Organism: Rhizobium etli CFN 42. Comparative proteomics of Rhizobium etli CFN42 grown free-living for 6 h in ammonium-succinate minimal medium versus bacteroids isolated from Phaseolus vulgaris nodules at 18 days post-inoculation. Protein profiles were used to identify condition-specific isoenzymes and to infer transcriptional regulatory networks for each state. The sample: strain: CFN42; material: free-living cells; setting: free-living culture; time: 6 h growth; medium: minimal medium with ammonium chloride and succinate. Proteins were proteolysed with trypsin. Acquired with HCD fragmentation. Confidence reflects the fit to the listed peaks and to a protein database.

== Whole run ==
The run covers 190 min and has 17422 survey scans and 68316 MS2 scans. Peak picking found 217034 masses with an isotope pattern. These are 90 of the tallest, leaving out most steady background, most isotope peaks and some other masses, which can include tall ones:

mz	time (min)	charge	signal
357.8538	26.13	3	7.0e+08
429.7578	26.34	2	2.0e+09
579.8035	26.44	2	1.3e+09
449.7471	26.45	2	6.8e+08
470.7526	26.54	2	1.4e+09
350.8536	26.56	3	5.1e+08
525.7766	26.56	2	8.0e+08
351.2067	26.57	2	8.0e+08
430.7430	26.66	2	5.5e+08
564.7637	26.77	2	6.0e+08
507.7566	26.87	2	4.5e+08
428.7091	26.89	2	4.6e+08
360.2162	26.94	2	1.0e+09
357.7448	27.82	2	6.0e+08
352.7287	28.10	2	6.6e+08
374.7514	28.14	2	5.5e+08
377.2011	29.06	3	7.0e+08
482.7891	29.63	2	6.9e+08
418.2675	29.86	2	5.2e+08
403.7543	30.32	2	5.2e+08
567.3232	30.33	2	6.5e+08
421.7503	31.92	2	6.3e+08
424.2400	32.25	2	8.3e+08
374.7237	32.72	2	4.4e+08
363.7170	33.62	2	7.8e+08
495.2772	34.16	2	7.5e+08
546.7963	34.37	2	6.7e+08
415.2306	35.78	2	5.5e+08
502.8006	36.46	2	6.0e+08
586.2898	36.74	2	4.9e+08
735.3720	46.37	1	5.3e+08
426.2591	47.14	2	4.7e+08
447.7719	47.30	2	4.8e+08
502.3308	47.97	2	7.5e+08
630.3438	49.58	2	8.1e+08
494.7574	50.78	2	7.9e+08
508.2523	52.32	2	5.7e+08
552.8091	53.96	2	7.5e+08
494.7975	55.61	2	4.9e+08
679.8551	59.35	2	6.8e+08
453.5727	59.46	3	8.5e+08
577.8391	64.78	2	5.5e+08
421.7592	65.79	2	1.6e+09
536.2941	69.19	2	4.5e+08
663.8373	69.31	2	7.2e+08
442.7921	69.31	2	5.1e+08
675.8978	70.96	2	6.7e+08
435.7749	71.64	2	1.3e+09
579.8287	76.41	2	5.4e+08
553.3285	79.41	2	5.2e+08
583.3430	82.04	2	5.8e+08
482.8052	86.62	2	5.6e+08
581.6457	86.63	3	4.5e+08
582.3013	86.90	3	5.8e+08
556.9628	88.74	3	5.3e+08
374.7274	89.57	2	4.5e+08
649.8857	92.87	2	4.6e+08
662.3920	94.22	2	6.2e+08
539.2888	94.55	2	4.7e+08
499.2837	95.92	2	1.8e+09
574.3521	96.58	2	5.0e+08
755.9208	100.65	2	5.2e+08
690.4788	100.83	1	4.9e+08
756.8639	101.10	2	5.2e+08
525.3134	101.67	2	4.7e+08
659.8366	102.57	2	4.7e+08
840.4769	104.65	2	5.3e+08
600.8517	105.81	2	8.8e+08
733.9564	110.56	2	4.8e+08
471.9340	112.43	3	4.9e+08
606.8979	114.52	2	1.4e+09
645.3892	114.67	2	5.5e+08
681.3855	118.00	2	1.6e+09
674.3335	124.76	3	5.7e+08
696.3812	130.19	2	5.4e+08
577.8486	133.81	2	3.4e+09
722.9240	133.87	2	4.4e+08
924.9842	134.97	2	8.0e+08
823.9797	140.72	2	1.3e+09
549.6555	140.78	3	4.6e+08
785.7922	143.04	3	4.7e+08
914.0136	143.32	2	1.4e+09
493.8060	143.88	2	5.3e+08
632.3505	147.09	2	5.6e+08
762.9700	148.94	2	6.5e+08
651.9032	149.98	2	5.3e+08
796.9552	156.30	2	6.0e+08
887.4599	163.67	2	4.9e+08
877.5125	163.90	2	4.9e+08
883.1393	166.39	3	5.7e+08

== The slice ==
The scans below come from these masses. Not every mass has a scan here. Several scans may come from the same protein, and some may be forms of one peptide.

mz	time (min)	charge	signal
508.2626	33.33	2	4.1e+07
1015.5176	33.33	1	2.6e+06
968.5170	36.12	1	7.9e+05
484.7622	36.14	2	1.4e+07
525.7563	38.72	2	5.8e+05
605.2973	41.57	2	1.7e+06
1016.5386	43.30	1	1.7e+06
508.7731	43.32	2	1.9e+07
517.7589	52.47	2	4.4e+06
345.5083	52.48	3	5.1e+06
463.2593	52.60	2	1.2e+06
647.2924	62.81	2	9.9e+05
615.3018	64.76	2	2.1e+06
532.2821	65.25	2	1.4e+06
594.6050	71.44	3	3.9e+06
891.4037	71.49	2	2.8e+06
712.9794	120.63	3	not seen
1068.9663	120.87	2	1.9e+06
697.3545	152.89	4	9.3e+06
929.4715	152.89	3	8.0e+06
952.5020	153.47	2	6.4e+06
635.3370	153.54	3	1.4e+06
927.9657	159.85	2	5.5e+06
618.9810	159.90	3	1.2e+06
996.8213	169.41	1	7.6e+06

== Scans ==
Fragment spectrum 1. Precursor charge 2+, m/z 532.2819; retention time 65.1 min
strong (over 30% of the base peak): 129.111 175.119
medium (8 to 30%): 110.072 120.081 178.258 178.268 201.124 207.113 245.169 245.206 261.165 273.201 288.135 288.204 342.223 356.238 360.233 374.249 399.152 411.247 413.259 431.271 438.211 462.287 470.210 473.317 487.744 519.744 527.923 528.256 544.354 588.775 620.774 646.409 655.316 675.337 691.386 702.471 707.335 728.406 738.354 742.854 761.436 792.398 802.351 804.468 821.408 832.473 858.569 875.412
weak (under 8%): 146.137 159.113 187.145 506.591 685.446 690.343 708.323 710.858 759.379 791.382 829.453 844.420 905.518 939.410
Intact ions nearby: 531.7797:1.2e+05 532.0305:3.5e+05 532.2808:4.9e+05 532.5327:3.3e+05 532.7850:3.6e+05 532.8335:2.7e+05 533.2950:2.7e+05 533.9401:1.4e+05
Proposed sequence: no peptide assigned

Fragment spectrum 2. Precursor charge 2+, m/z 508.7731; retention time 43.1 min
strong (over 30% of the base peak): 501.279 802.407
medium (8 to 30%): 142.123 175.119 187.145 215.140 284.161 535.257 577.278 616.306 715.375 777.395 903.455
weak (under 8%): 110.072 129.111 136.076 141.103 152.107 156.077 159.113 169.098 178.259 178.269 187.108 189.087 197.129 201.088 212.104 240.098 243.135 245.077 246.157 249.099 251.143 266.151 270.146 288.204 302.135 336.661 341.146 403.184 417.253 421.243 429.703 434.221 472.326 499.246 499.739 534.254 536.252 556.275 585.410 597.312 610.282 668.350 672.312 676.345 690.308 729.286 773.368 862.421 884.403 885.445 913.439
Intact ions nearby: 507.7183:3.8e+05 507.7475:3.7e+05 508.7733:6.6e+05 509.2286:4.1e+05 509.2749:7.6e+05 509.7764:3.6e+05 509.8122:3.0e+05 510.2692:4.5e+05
Proposed sequence: ITSVDPGATR (0.99)
From: Probable oxidoreductase protein (RHE_CH01427, Q2KAA6)
Ions assigned: 159.113 (int SV-CO), 169.098 (int SV-H2O), 175.119 (y1), 187.108 (int SV), 187.145 (a2), 189.087 (int TS), 197.129 (b2-H2O), 215.140 (b2), 251.143 (y5 2+), 284.161 (b3-H2O), 302.135 (int SVD), 341.146 (int DPGA), 403.184 (int TSVD), 501.279 (y5), 616.306 (y6), 715.375 (y7), 802.407 (y8), 885.445 (y9-H2O), 903.455 (y9)

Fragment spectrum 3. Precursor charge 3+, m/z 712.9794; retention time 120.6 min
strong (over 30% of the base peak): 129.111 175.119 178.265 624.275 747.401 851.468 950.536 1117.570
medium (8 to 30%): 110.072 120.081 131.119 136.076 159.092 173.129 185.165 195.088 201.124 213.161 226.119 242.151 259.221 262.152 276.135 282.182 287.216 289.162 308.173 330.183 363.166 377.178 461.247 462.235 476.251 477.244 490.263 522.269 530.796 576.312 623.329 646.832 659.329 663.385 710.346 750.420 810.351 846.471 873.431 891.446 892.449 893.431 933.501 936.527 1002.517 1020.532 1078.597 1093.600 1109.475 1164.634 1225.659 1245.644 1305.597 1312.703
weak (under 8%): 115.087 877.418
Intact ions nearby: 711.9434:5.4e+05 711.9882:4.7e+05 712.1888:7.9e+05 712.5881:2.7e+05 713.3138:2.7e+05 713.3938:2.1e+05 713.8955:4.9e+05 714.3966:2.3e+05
Proposed sequence: LQPDMSC[Carbamidomethyl]PVNNAWGYDNR (0.90)
From: Glutamine synthetase protein (glnA1, Q2KCB4)
Ions assigned: 136.076 (immonium Y), 159.092 (immonium W), 175.119 (y1), 242.151 (b2), 289.162 (y2), 624.275 (y5), 810.351 (y6), 1109.475 (y9), 1305.597 (y11)

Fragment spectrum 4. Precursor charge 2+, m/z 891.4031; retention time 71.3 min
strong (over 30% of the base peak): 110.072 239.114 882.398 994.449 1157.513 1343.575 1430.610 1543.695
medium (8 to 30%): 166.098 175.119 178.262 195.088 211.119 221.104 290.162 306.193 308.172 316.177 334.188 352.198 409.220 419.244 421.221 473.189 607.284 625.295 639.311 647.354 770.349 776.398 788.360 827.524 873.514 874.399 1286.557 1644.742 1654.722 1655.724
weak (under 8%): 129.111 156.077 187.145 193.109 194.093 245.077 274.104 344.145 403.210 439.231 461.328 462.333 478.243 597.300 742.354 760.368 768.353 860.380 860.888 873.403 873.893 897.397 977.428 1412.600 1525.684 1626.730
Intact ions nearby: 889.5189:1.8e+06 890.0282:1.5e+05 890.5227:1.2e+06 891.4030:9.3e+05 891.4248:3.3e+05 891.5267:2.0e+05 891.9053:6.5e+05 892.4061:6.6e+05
Proposed sequence: HTISGEYPEETESFR (0.99)
From: Glutamine synthetase protein (glnA1, Q2KCB4)
Ions assigned: 110.072 (immonium H), 175.119 (y1), 211.119 (a2), 221.104 (b2-H2O), 239.114 (b2), 274.104 (int SGE), 334.188 (b3-H2O), 352.198 (b3), 409.220 (y3), 421.221 (b4-H2O), 439.231 (b4), 478.243 (b5-H2O), 597.300 (a6), 607.284 (b6-H2O), 625.295 (b6), 639.311 (y5), 760.368 (a7), 768.353 (y6), 770.349 (b7-H2O), 788.360 (b7), 882.398 (precursor-H2O 2+), 897.397 (y7), 977.428 (y8-NH3), 994.449 (y8), 1157.513 (y9), 1286.557 (y10), 1343.575 (y11), 1412.600 (y12-H2O), 1430.610 (y12), 1525.684 (y13-H2O), 1543.695 (y13), 1626.730 (y14-H2O), 1644.742 (y14)

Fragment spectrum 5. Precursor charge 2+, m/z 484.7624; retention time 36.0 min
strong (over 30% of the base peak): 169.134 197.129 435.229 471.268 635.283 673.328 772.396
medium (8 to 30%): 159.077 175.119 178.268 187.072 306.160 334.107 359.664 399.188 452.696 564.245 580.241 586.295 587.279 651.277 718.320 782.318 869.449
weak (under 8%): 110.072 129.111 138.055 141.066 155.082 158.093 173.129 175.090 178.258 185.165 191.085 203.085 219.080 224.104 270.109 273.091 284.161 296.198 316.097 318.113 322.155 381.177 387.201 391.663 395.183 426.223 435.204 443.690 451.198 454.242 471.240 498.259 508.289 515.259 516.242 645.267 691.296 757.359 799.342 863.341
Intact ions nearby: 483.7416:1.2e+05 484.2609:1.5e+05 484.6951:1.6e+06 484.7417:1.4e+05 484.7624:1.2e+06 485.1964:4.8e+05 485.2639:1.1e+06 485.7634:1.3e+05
Proposed sequence: VPVSDPQAR (0.99)
From: Glutamine synthetase protein (glnA1, Q2KCB4)
Ions assigned: 158.093 (y1-NH3), 169.134 (a2), 175.119 (y1), 197.129 (b2), 284.161 (int PVS), 296.198 (b3), 399.188 (int PVSD), 426.223 (y8-H2O 2+), 435.229 (y8 2+), 454.242 (y4-NH3), 471.268 (y4), 498.259 (b5), 586.295 (y5), 673.328 (y6), 772.396 (y7), 869.449 (y8)
Another precursor seems to contribute: DAM[Oxidation]AEEMR (2+), giving 187.072 (b2), 306.160 (y2), 334.107 (b3), 435.204 (y3), 564.245 (y4), 635.283 (y5), 782.318 (y6)

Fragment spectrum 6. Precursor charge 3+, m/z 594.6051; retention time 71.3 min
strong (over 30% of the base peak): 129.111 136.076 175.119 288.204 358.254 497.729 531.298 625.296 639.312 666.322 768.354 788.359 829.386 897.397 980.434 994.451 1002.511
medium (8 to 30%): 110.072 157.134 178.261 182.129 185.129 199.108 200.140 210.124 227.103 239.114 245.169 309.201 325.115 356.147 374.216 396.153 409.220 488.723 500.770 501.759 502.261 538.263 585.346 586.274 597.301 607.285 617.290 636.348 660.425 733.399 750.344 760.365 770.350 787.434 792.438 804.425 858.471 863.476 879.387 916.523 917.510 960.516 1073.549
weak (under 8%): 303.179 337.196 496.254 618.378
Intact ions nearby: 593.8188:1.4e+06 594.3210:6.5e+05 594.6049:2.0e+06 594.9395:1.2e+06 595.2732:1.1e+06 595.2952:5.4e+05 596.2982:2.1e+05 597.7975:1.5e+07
The same neutral mass as scan 4, at another charge and at about the same time. The peaks in common include scan 4's b6, b7, y1, y3, y5, y6, y7 and y8.
Proposed sequence: HTISGEYPEETESFR (0.99)
From: Glutamine synthetase protein (glnA1, Q2KCB4)
Ions assigned: 110.072 (immonium H), 136.076 (immonium Y), 175.119 (y1), 199.108 (int PE-CO), 227.103 (int PE), 239.114 (b2), 356.147 (int PEE), 409.220 (y3), 488.723 (y8-H2O 2+), 496.254 (b5), 497.729 (y8 2+), 538.263 (y4), 597.301 (a6), 607.285 (b6-H2O), 625.296 (b6), 639.312 (y5), 750.344 (y6-H2O), 760.365 (a7), 768.354 (y6), 770.350 (b7-H2O), 788.359 (b7), 879.387 (y7-H2O), 897.397 (y7), 994.451 (y8)

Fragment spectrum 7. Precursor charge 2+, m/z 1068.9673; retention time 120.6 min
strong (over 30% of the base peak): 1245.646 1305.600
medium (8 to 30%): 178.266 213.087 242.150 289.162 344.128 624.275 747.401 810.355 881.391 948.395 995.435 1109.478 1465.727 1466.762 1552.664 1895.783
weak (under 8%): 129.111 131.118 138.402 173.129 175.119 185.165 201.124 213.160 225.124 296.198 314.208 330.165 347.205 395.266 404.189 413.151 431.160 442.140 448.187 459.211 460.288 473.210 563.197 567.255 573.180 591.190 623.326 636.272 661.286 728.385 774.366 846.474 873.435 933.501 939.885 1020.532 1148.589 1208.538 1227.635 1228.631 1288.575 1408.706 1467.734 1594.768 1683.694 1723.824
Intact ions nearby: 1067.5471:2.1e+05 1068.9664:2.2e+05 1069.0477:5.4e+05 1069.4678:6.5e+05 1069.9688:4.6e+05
Same neutral mass as scan 3, in a different charge state and at about the same time. Recurring here: that scan's b2, y1, y2, y5, y6, y9 and y11.
Proposed sequence: LQPDMSC[Carbamidomethyl]PVNNAWGYDNR (0.99)
From: Glutamine synthetase protein (glnA1, Q2KCB4)
Ions assigned: 175.119 (y1), 225.124 (b2-NH3), 242.150 (b2), 289.162 (y2), 344.128 (int PDM), 404.189 (y3), 431.160 (int PDMS), 567.255 (y4), 591.190 (int PDMSC[Carbamidomethyl]), 624.275 (y5), 810.355 (y6), 881.391 (y7), 939.885 (y16-NH3 2+), 948.395 (y16 2+), 995.435 (y8), 1109.478 (y9), 1208.538 (y10), 1288.575 (y11-NH3), 1305.600 (y11), 1552.664 (y13), 1683.694 (y14), 1895.783 (y16)

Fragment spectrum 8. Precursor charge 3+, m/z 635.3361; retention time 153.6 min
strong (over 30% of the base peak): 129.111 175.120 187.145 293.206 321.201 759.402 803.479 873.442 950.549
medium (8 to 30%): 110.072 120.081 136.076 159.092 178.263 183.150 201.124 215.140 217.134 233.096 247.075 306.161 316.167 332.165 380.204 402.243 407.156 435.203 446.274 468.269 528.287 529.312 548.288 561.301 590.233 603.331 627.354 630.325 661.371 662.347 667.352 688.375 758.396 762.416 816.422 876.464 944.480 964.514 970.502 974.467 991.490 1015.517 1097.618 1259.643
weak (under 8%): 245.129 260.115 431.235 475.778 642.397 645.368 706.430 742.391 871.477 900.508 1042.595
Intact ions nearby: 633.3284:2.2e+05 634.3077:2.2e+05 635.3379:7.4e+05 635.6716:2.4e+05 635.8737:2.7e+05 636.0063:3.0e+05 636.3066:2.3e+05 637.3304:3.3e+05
Proposed sequence: TITMVVPFAAGGPTDTVAR (0.99)
From: Hypothetical conserved protein (RHE_CH03432, Q2K4P7)
Ions assigned: 120.081 (immonium F), 175.120 (y1), 187.145 (a2), 215.140 (b2), 316.167 (int PFA), 332.165 (int TMV), 380.204 (y7 2+), 431.235 (int TMVV), 446.274 (y4), 528.287 (b5-H2O), 561.301 (y5), 627.354 (b6-H2O), 630.325 (y13 2+), 645.368 (b6), 662.347 (y6), 759.402 (y7), 816.422 (y8), 871.477 (b8-H2O), 873.442 (y9), 944.480 (y10), 1015.517 (y11), 1259.643 (y13)

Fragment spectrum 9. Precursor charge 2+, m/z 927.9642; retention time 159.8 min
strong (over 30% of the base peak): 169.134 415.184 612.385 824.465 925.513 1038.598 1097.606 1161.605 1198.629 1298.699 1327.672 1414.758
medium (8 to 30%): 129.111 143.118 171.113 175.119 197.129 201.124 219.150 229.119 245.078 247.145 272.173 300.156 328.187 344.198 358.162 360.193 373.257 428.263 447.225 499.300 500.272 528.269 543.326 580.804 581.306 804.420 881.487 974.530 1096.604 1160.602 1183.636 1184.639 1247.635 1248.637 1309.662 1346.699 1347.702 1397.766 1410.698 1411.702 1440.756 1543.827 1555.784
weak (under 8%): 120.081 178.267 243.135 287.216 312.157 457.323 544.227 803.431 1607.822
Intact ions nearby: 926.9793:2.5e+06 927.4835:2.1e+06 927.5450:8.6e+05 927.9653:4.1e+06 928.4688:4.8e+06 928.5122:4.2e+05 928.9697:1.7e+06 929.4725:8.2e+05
Proposed sequence: GIEDIEC[Carbamidomethyl]ITPDLAGVPR (0.99)
From: Glutamine synthetase protein (glnA1, Q2KCB4)
Ions assigned: 143.118 (a2), 169.134 (int VP-CO), 171.113 (b2), 175.119 (y1), 197.129 (int VP), 201.124 (int DI-CO), 229.119 (int DI), 243.135 (int IE), 245.078 (int ED), 272.173 (y2), 300.156 (b3), 358.162 (int IED), 415.184 (b4), 428.263 (y4), 499.300 (y5), 500.272 (a5), 528.269 (b5), 612.385 (y6), 824.465 (y8), 925.513 (y9), 1038.598 (y10), 1198.629 (y11), 1309.662 (y12-H2O), 1327.672 (y12), 1440.756 (y13), 1555.784 (y14)
Another precursor seems to contribute: VFPVYSPM[Oxidation]IESVDVVR (2+), giving 247.145 (b2), 344.198 (b3), 373.257 (y3), 803.431 (y7), 1160.602 (y10), 1247.635 (y11), 1410.698 (y12)

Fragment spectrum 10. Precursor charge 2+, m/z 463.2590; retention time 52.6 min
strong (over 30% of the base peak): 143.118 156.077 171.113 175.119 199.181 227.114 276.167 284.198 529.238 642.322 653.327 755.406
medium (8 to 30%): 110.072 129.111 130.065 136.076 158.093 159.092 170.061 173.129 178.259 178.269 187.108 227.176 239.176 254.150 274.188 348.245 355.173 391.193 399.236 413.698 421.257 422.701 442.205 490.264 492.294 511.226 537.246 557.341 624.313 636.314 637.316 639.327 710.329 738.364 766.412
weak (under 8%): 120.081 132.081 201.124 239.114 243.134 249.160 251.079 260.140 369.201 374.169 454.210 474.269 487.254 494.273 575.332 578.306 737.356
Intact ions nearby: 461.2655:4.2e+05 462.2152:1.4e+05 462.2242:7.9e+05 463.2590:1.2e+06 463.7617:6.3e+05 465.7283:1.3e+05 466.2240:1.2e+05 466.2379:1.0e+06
Proposed sequence: AVILSSGAAH (0.99)
From: Probable oxidoreductase protein (RHE_CH01427, Q2KAA6)
Ions assigned: 110.072 (immonium H), 143.118 (a2), 156.077 (y1), 171.113 (b2), 173.129 (int LS-CO), 199.181 (int IL-CO), 201.124 (int LS), 227.114 (y2), 227.176 (int IL), 284.198 (b3), 355.173 (y4), 369.201 (y8-H2O 2+), 442.205 (y5), 511.226 (y6-H2O), 529.238 (y6), 624.313 (y7-H2O), 642.322 (y7), 755.406 (y8)

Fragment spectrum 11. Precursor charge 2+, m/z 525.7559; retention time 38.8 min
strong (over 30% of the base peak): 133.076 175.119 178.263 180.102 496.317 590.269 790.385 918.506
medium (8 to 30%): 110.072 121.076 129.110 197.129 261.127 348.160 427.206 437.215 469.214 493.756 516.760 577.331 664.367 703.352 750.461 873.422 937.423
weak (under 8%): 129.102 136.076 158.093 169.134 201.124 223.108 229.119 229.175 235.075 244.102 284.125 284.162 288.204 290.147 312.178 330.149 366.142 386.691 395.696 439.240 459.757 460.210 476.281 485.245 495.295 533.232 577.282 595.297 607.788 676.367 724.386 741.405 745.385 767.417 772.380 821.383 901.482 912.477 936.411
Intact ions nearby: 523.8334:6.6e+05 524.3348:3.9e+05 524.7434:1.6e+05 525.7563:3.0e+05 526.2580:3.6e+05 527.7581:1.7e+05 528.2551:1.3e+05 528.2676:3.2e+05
Proposed sequence: IM[Oxidation]SLYHDR (0.99)
From: Glutamine synthetase protein (glnA1, Q2KCB4)
Ions assigned: 110.072 (immonium H), 136.076 (immonium Y), 158.093 (y1-NH3), 175.119 (y1), 197.129 (b2-CH4SO), 261.127 (b2), 284.162 (b3-CH4SO), 290.147 (y2), 330.149 (b3-H2O), 348.160 (b3), 386.691 (y6-H2O 2+), 395.696 (y6 2+), 427.206 (y3), 437.215 (y7-CH4SO 2+), 460.210 (y7-H2O 2+), 469.214 (y7 2+), 493.756 (precursor-CH4SO 2+), 590.269 (y4), 703.352 (y5), 772.380 (y6-H2O), 790.385 (y6), 873.422 (y7-CH4SO), 937.423 (y7)

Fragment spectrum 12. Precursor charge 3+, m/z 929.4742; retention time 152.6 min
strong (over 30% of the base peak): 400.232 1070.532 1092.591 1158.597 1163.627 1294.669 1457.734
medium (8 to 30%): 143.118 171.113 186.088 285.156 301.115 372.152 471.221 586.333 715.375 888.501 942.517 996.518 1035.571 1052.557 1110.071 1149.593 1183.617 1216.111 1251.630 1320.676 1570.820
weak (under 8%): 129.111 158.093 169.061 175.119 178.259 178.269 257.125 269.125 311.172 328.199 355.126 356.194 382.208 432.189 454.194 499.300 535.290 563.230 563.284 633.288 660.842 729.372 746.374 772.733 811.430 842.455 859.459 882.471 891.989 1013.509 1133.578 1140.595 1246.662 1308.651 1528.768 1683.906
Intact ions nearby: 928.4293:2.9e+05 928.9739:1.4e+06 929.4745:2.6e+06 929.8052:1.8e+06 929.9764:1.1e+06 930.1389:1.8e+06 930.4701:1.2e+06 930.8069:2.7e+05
Proposed sequence: VANADPDGYTVLLHHIGMATSATLYR (0.99)
From: Hypothetical conserved protein (RHE_CH03432, Q2K4P7)
Ions assigned: 143.118 (a2), 158.093 (y1-NH3), 171.113 (b2), 175.119 (y1), 186.088 (int AN), 257.125 (int ANA), 285.156 (b3), 301.115 (int NAD), 328.199 (a4), 356.194 (b4), 372.152 (int ANAD), 454.194 (b5-NH3), 471.221 (b5), 535.290 (y4-NH3), 633.288 (int PDGYTV), 660.842 (y12 2+), 729.372 (y13 2+), 811.430 (y7), 842.455 (y15 2+), 882.471 (y8), 891.989 (y16 2+), 942.517 (y17 2+), 1013.509 (y9), 1052.557 (y19 2+), 1070.532 (y10), 1110.071 (y20 2+), 1149.593 (y21-H2O 2+), 1158.597 (y21 2+), 1183.617 (y11), 1216.111 (y22 2+), 1251.630 (y23 2+), 1308.651 (y24 2+), 1320.676 (y12), 1457.734 (y13), 1570.820 (y14), 1683.906 (y15)

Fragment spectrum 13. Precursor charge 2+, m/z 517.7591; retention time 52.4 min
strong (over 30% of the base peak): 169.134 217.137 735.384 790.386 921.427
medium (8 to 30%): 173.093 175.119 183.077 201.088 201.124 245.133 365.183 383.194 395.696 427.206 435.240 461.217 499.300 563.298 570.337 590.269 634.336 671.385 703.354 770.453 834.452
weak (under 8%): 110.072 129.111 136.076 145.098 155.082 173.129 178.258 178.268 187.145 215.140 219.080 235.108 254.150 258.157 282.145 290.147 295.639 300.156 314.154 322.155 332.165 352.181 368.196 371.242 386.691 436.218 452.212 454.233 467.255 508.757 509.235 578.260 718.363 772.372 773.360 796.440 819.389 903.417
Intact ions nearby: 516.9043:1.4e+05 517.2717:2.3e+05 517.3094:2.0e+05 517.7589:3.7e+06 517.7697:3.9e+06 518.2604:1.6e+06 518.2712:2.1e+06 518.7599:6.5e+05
Relative to scan 11, this peptide measures about 15.99 Da lighter. Shared peaks include scan 11's y1, y2, y3, y4, y5, y6 and y6 2+. Moved by the same mass, divided by the ion's charge: scan 11's b2 to 245.133, b3 to 332.165, y7 to 921.427, y7 2+ to 461.217.
Proposed sequence: IMSLYHDR (0.99)
From: Glutamine synthetase protein (glnA1, Q2KCB4)
Ions assigned: 110.072 (immonium H), 136.076 (immonium Y), 173.129 (int SL-CO), 175.119 (y1), 201.124 (int SL), 217.137 (a2), 219.080 (int MS), 245.133 (b2), 290.147 (y2), 295.639 (y4 2+), 314.154 (b3-H2O), 332.165 (b3), 352.181 (y5 2+), 386.691 (y6-H2O 2+), 395.696 (y6 2+), 427.206 (y3), 452.212 (y7-H2O 2+), 461.217 (y7 2+), 508.757 (precursor-H2O 2+), 590.269 (y4), 703.354 (y5), 772.372 (y6-H2O), 773.360 (y6-NH3), 790.386 (y6), 903.417 (y7-H2O), 921.427 (y7)
Another precursor seems to contribute: EAVTAQLM[Oxidation]R (2+), giving 201.088 (b2), 300.156 (b3), 322.155 (y2), 435.240 (y3), 563.298 (y4), 634.336 (y5), 735.384 (y6), 834.452 (y7)

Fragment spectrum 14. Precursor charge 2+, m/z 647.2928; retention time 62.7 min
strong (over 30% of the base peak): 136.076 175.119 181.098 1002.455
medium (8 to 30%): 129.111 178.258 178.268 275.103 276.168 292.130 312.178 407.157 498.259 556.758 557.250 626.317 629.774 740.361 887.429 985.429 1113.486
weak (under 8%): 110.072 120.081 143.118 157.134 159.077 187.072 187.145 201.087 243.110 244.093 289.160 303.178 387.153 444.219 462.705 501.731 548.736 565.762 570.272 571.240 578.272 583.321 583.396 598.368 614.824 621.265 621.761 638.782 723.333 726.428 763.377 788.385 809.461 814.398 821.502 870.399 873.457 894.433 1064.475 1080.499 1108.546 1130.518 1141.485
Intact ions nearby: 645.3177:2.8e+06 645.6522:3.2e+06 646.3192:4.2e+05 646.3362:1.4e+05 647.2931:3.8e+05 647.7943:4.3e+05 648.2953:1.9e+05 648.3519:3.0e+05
Proposed sequence: YQDFNQWHR (0.99)
From: Alanine acetyltransferase (Ribosomal) protein (rimJ, Q2KBJ8)
Ions assigned: 110.072 (immonium H), 120.081 (immonium F), 136.076 (immonium Y), 175.119 (y1), 243.110 (int NQ), 244.093 (int QD), 275.103 (b2-NH3), 292.130 (b2), 312.178 (y2), 407.157 (b3), 444.219 (y6 2+), 498.259 (y3), 501.731 (y7 2+), 556.758 (y8-H2O 2+), 557.250 (y8-NH3 2+), 565.762 (y8 2+), 626.317 (y4), 638.782 (precursor-NH3 2+), 723.333 (y5-NH3), 740.361 (y5), 870.399 (y6-NH3), 887.429 (y6), 985.429 (y7-NH3), 1002.455 (y7), 1113.486 (y8-NH3), 1130.518 (y8)

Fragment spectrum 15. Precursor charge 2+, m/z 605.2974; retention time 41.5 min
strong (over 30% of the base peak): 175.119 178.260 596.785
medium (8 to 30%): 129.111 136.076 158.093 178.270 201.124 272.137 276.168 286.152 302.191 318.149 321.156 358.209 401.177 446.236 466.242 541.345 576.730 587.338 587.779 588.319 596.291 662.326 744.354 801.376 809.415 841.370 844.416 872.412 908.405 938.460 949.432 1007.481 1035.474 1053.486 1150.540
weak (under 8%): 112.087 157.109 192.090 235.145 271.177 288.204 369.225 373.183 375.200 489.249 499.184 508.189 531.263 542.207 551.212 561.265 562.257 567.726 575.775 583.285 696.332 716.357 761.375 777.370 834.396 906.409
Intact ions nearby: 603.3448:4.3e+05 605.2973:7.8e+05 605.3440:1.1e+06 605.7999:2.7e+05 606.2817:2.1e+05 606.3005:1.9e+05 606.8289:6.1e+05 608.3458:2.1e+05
Proposed sequence: RDELTEGAYR (0.99)
From: Alanine acetyltransferase (Ribosomal) protein (rimJ, Q2KBJ8)
Ions assigned: 112.087 (immonium R-NH3), 136.076 (immonium Y), 157.109 (y1-H2O), 158.093 (y1-NH3), 175.119 (y1), 272.137 (b2), 321.156 (y2-NH3), 373.183 (a3), 401.177 (b3), 466.242 (y4), 596.291 (precursor-H2O 2+), 596.785 (precursor-NH3 2+), 696.332 (y6), 716.357 (a6), 744.354 (b6), 801.376 (b7), 809.415 (y7), 844.416 (a8), 872.412 (b8), 938.460 (y8), 1007.481 (a9), 1035.474 (b9), 1053.486 (y9)

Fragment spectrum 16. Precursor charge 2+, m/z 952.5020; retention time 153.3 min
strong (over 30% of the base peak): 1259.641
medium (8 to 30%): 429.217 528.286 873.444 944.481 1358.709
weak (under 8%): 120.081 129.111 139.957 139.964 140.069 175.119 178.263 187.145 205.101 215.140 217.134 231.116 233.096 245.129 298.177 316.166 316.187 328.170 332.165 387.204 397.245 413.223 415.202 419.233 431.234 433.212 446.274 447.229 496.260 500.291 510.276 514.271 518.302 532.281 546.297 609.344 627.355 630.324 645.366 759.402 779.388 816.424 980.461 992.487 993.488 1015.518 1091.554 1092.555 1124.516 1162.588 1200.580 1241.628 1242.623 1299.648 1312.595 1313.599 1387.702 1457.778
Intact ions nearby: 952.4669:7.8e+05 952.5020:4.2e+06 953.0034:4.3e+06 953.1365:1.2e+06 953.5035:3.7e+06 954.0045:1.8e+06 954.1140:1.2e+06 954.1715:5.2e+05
The same neutral mass as scan 8, in a different charge state and at about the same time. The peaks in common include that scan's y4, y7, y8, y9, y10, y11, y13 and y13 2+.
Proposed sequence: TITMVVPFAAGGPTDTVAR (0.99)
From: Hypothetical conserved protein (RHE_CH03432, Q2K4P7)
Ions assigned: 120.081 (immonium F), 175.119 (y1), 187.145 (a2), 205.101 (int TM-CO), 215.140 (b2), 217.134 (int PF-CO), 231.116 (int MV), 233.096 (int TM), 245.129 (int PF), 298.177 (b3-H2O), 316.166 (int PFA), 316.187 (b3), 332.165 (int TMV), 387.204 (int PFAA), 419.233 (a4), 429.217 (b4-H2O), 431.234 (int TMVV), 446.274 (y4), 447.229 (b4), 518.302 (a5), 528.286 (b5-H2O), 546.297 (b5), 627.355 (b6-H2O), 630.324 (y13 2+), 645.366 (b6), 759.402 (y7), 816.424 (y8), 873.444 (y9), 944.481 (y10), 1015.518 (y11), 1162.588 (y12), 1241.628 (y13-H2O), 1242.623 (y13-NH3), 1259.641 (y13), 1358.709 (y14), 1457.778 (y15)

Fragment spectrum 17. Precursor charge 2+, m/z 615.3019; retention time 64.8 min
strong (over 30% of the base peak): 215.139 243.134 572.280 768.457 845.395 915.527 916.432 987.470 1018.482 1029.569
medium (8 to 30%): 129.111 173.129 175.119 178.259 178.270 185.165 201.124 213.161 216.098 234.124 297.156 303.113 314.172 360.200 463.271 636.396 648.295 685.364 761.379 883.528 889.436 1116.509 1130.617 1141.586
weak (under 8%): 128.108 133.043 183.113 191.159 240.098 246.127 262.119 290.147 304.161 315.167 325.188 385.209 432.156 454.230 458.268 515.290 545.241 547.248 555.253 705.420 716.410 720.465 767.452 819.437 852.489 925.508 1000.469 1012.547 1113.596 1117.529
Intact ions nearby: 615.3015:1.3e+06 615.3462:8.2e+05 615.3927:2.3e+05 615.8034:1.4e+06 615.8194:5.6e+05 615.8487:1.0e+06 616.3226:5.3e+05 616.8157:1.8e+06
Proposed sequence: IEAAC[Carbamidomethyl]IPDNAR (0.99)
From: Alanine acetyltransferase (Ribosomal) protein (rimJ, Q2KBJ8)
Ions assigned: 133.043 (immonium C(cam)), 175.119 (y1), 215.139 (a2), 243.134 (b2), 303.113 (int AAC[Carbamidomethyl]), 314.172 (b3), 360.200 (y3), 385.209 (b4), 432.156 (int EAAC[Carbamidomethyl]), 545.241 (b5), 555.253 (y5-NH3), 572.280 (y5), 685.364 (y6), 845.395 (y7), 916.432 (y8), 987.470 (y9), 1116.509 (y10)

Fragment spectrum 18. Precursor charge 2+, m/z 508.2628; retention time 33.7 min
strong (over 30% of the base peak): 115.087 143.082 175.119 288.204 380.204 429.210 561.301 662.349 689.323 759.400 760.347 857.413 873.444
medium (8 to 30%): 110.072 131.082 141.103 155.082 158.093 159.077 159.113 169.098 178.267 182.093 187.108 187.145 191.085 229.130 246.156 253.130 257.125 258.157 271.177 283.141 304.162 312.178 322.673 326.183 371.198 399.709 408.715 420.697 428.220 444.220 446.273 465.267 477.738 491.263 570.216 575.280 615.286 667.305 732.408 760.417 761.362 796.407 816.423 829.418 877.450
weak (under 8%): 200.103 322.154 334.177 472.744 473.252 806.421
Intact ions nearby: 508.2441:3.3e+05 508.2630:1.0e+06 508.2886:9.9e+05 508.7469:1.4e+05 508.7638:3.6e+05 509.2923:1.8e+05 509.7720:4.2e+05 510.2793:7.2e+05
Compared with scan 8, the neutral mass is about 888.48 Da lighter. Recurring here: that scan's y1, y4, y5, y6, y7, y7 2+, y8 and y9.
Proposed sequence: AAGGPTDTVAR (0.99)
From: Hypothetical conserved protein (RHE_CH03432, Q2K4P7)
Ions assigned: 115.087 (a2), 143.082 (b2), 155.082 (int GP), 158.093 (y1-NH3), 175.119 (y1), 182.093 (b3-H2O), 200.103 (b3), 229.130 (y2-NH3), 246.156 (y2), 257.125 (b4), 283.141 (int AGGP), 322.673 (y6-H2O 2+), 371.198 (y7-H2O 2+), 380.204 (y7 2+), 399.709 (y8-H2O 2+), 408.715 (y8 2+), 428.220 (y9-H2O 2+), 446.273 (y4), 472.744 (y10 2+), 561.301 (y5), 662.349 (y6), 759.400 (y7), 816.423 (y8), 873.444 (y9)

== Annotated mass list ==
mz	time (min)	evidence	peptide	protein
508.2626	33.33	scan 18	AAGGPTDTVAR	Hypothetical conserved protein (Q2K4P7)
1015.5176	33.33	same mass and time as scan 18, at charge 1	AAGGPTDTVAR	Hypothetical conserved protein (Q2K4P7)
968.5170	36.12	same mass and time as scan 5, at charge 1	VPVSDPQAR	glnA1
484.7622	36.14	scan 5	VPVSDPQAR	glnA1
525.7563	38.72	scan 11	IM[Oxidation]SLYHDR	glnA1
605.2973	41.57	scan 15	RDELTEGAYR	rimJ
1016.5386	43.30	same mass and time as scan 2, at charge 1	ITSVDPGATR	Probable oxidoreductase protein (Q2KAA6)
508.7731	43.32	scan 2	ITSVDPGATR	Probable oxidoreductase protein (Q2KAA6)
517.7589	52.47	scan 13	IMSLYHDR	glnA1
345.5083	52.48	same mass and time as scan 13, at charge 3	IMSLYHDR	glnA1
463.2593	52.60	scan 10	AVILSSGAAH	Probable oxidoreductase protein (Q2KAA6)
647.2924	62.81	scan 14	YQDFNQWHR	rimJ
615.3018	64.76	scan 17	IEAAC[Carbamidomethyl]IPDNAR	rimJ
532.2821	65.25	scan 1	unknown	-
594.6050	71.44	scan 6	HTISGEYPEETESFR	glnA1
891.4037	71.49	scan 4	HTISGEYPEETESFR	glnA1
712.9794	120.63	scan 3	LQPDMSC[Carbamidomethyl]PVNNAWGYDNR	glnA1
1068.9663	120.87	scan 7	LQPDMSC[Carbamidomethyl]PVNNAWGYDNR	glnA1
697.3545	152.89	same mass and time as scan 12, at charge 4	VANADPDGYTVLLHHIGMATSATLYR	Hypothetical conserved protein (Q2K4P7)
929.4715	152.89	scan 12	VANADPDGYTVLLHHIGMATSATLYR	Hypothetical conserved protein (Q2K4P7)
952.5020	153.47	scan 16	TITMVVPFAAGGPTDTVAR	Hypothetical conserved protein (Q2K4P7)
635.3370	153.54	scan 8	TITMVVPFAAGGPTDTVAR	Hypothetical conserved protein (Q2K4P7)
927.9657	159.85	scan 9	GIEDIEC[Carbamidomethyl]ITPDLAGVPR	glnA1
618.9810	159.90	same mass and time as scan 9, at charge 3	GIEDIEC[Carbamidomethyl]ITPDLAGVPR	glnA1
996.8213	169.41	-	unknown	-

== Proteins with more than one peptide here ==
- Scans 2 and 10: 2 peptides of Probable oxidoreductase protein (RHE_CH01427, Q2KAA6). These scans cover residues 139-148 and 182-191 of its 246 residues.
- Scans 3, 4, 5, 6, 7, 9, 11 and 13: 5 peptides of Glutamine synthetase protein (glnA1, Q2KCB4). These scans cover residues 44-60, 84-98, 151-158, 342-359 and 365-373 of its 478 residues.
- Scans 8, 12, 16 and 18: 3 peptides of Hypothetical conserved protein (RHE_CH03432, Q2K4P7). These scans cover residues 32-50 and 81-106 of its 327 residues.
- Scans 14, 15 and 17: 3 peptides of Alanine acetyltransferase (Ribosomal) protein (rimJ, Q2KBJ8). These scans cover residues 30-38, 56-65 and 146-156 of its 204 residues.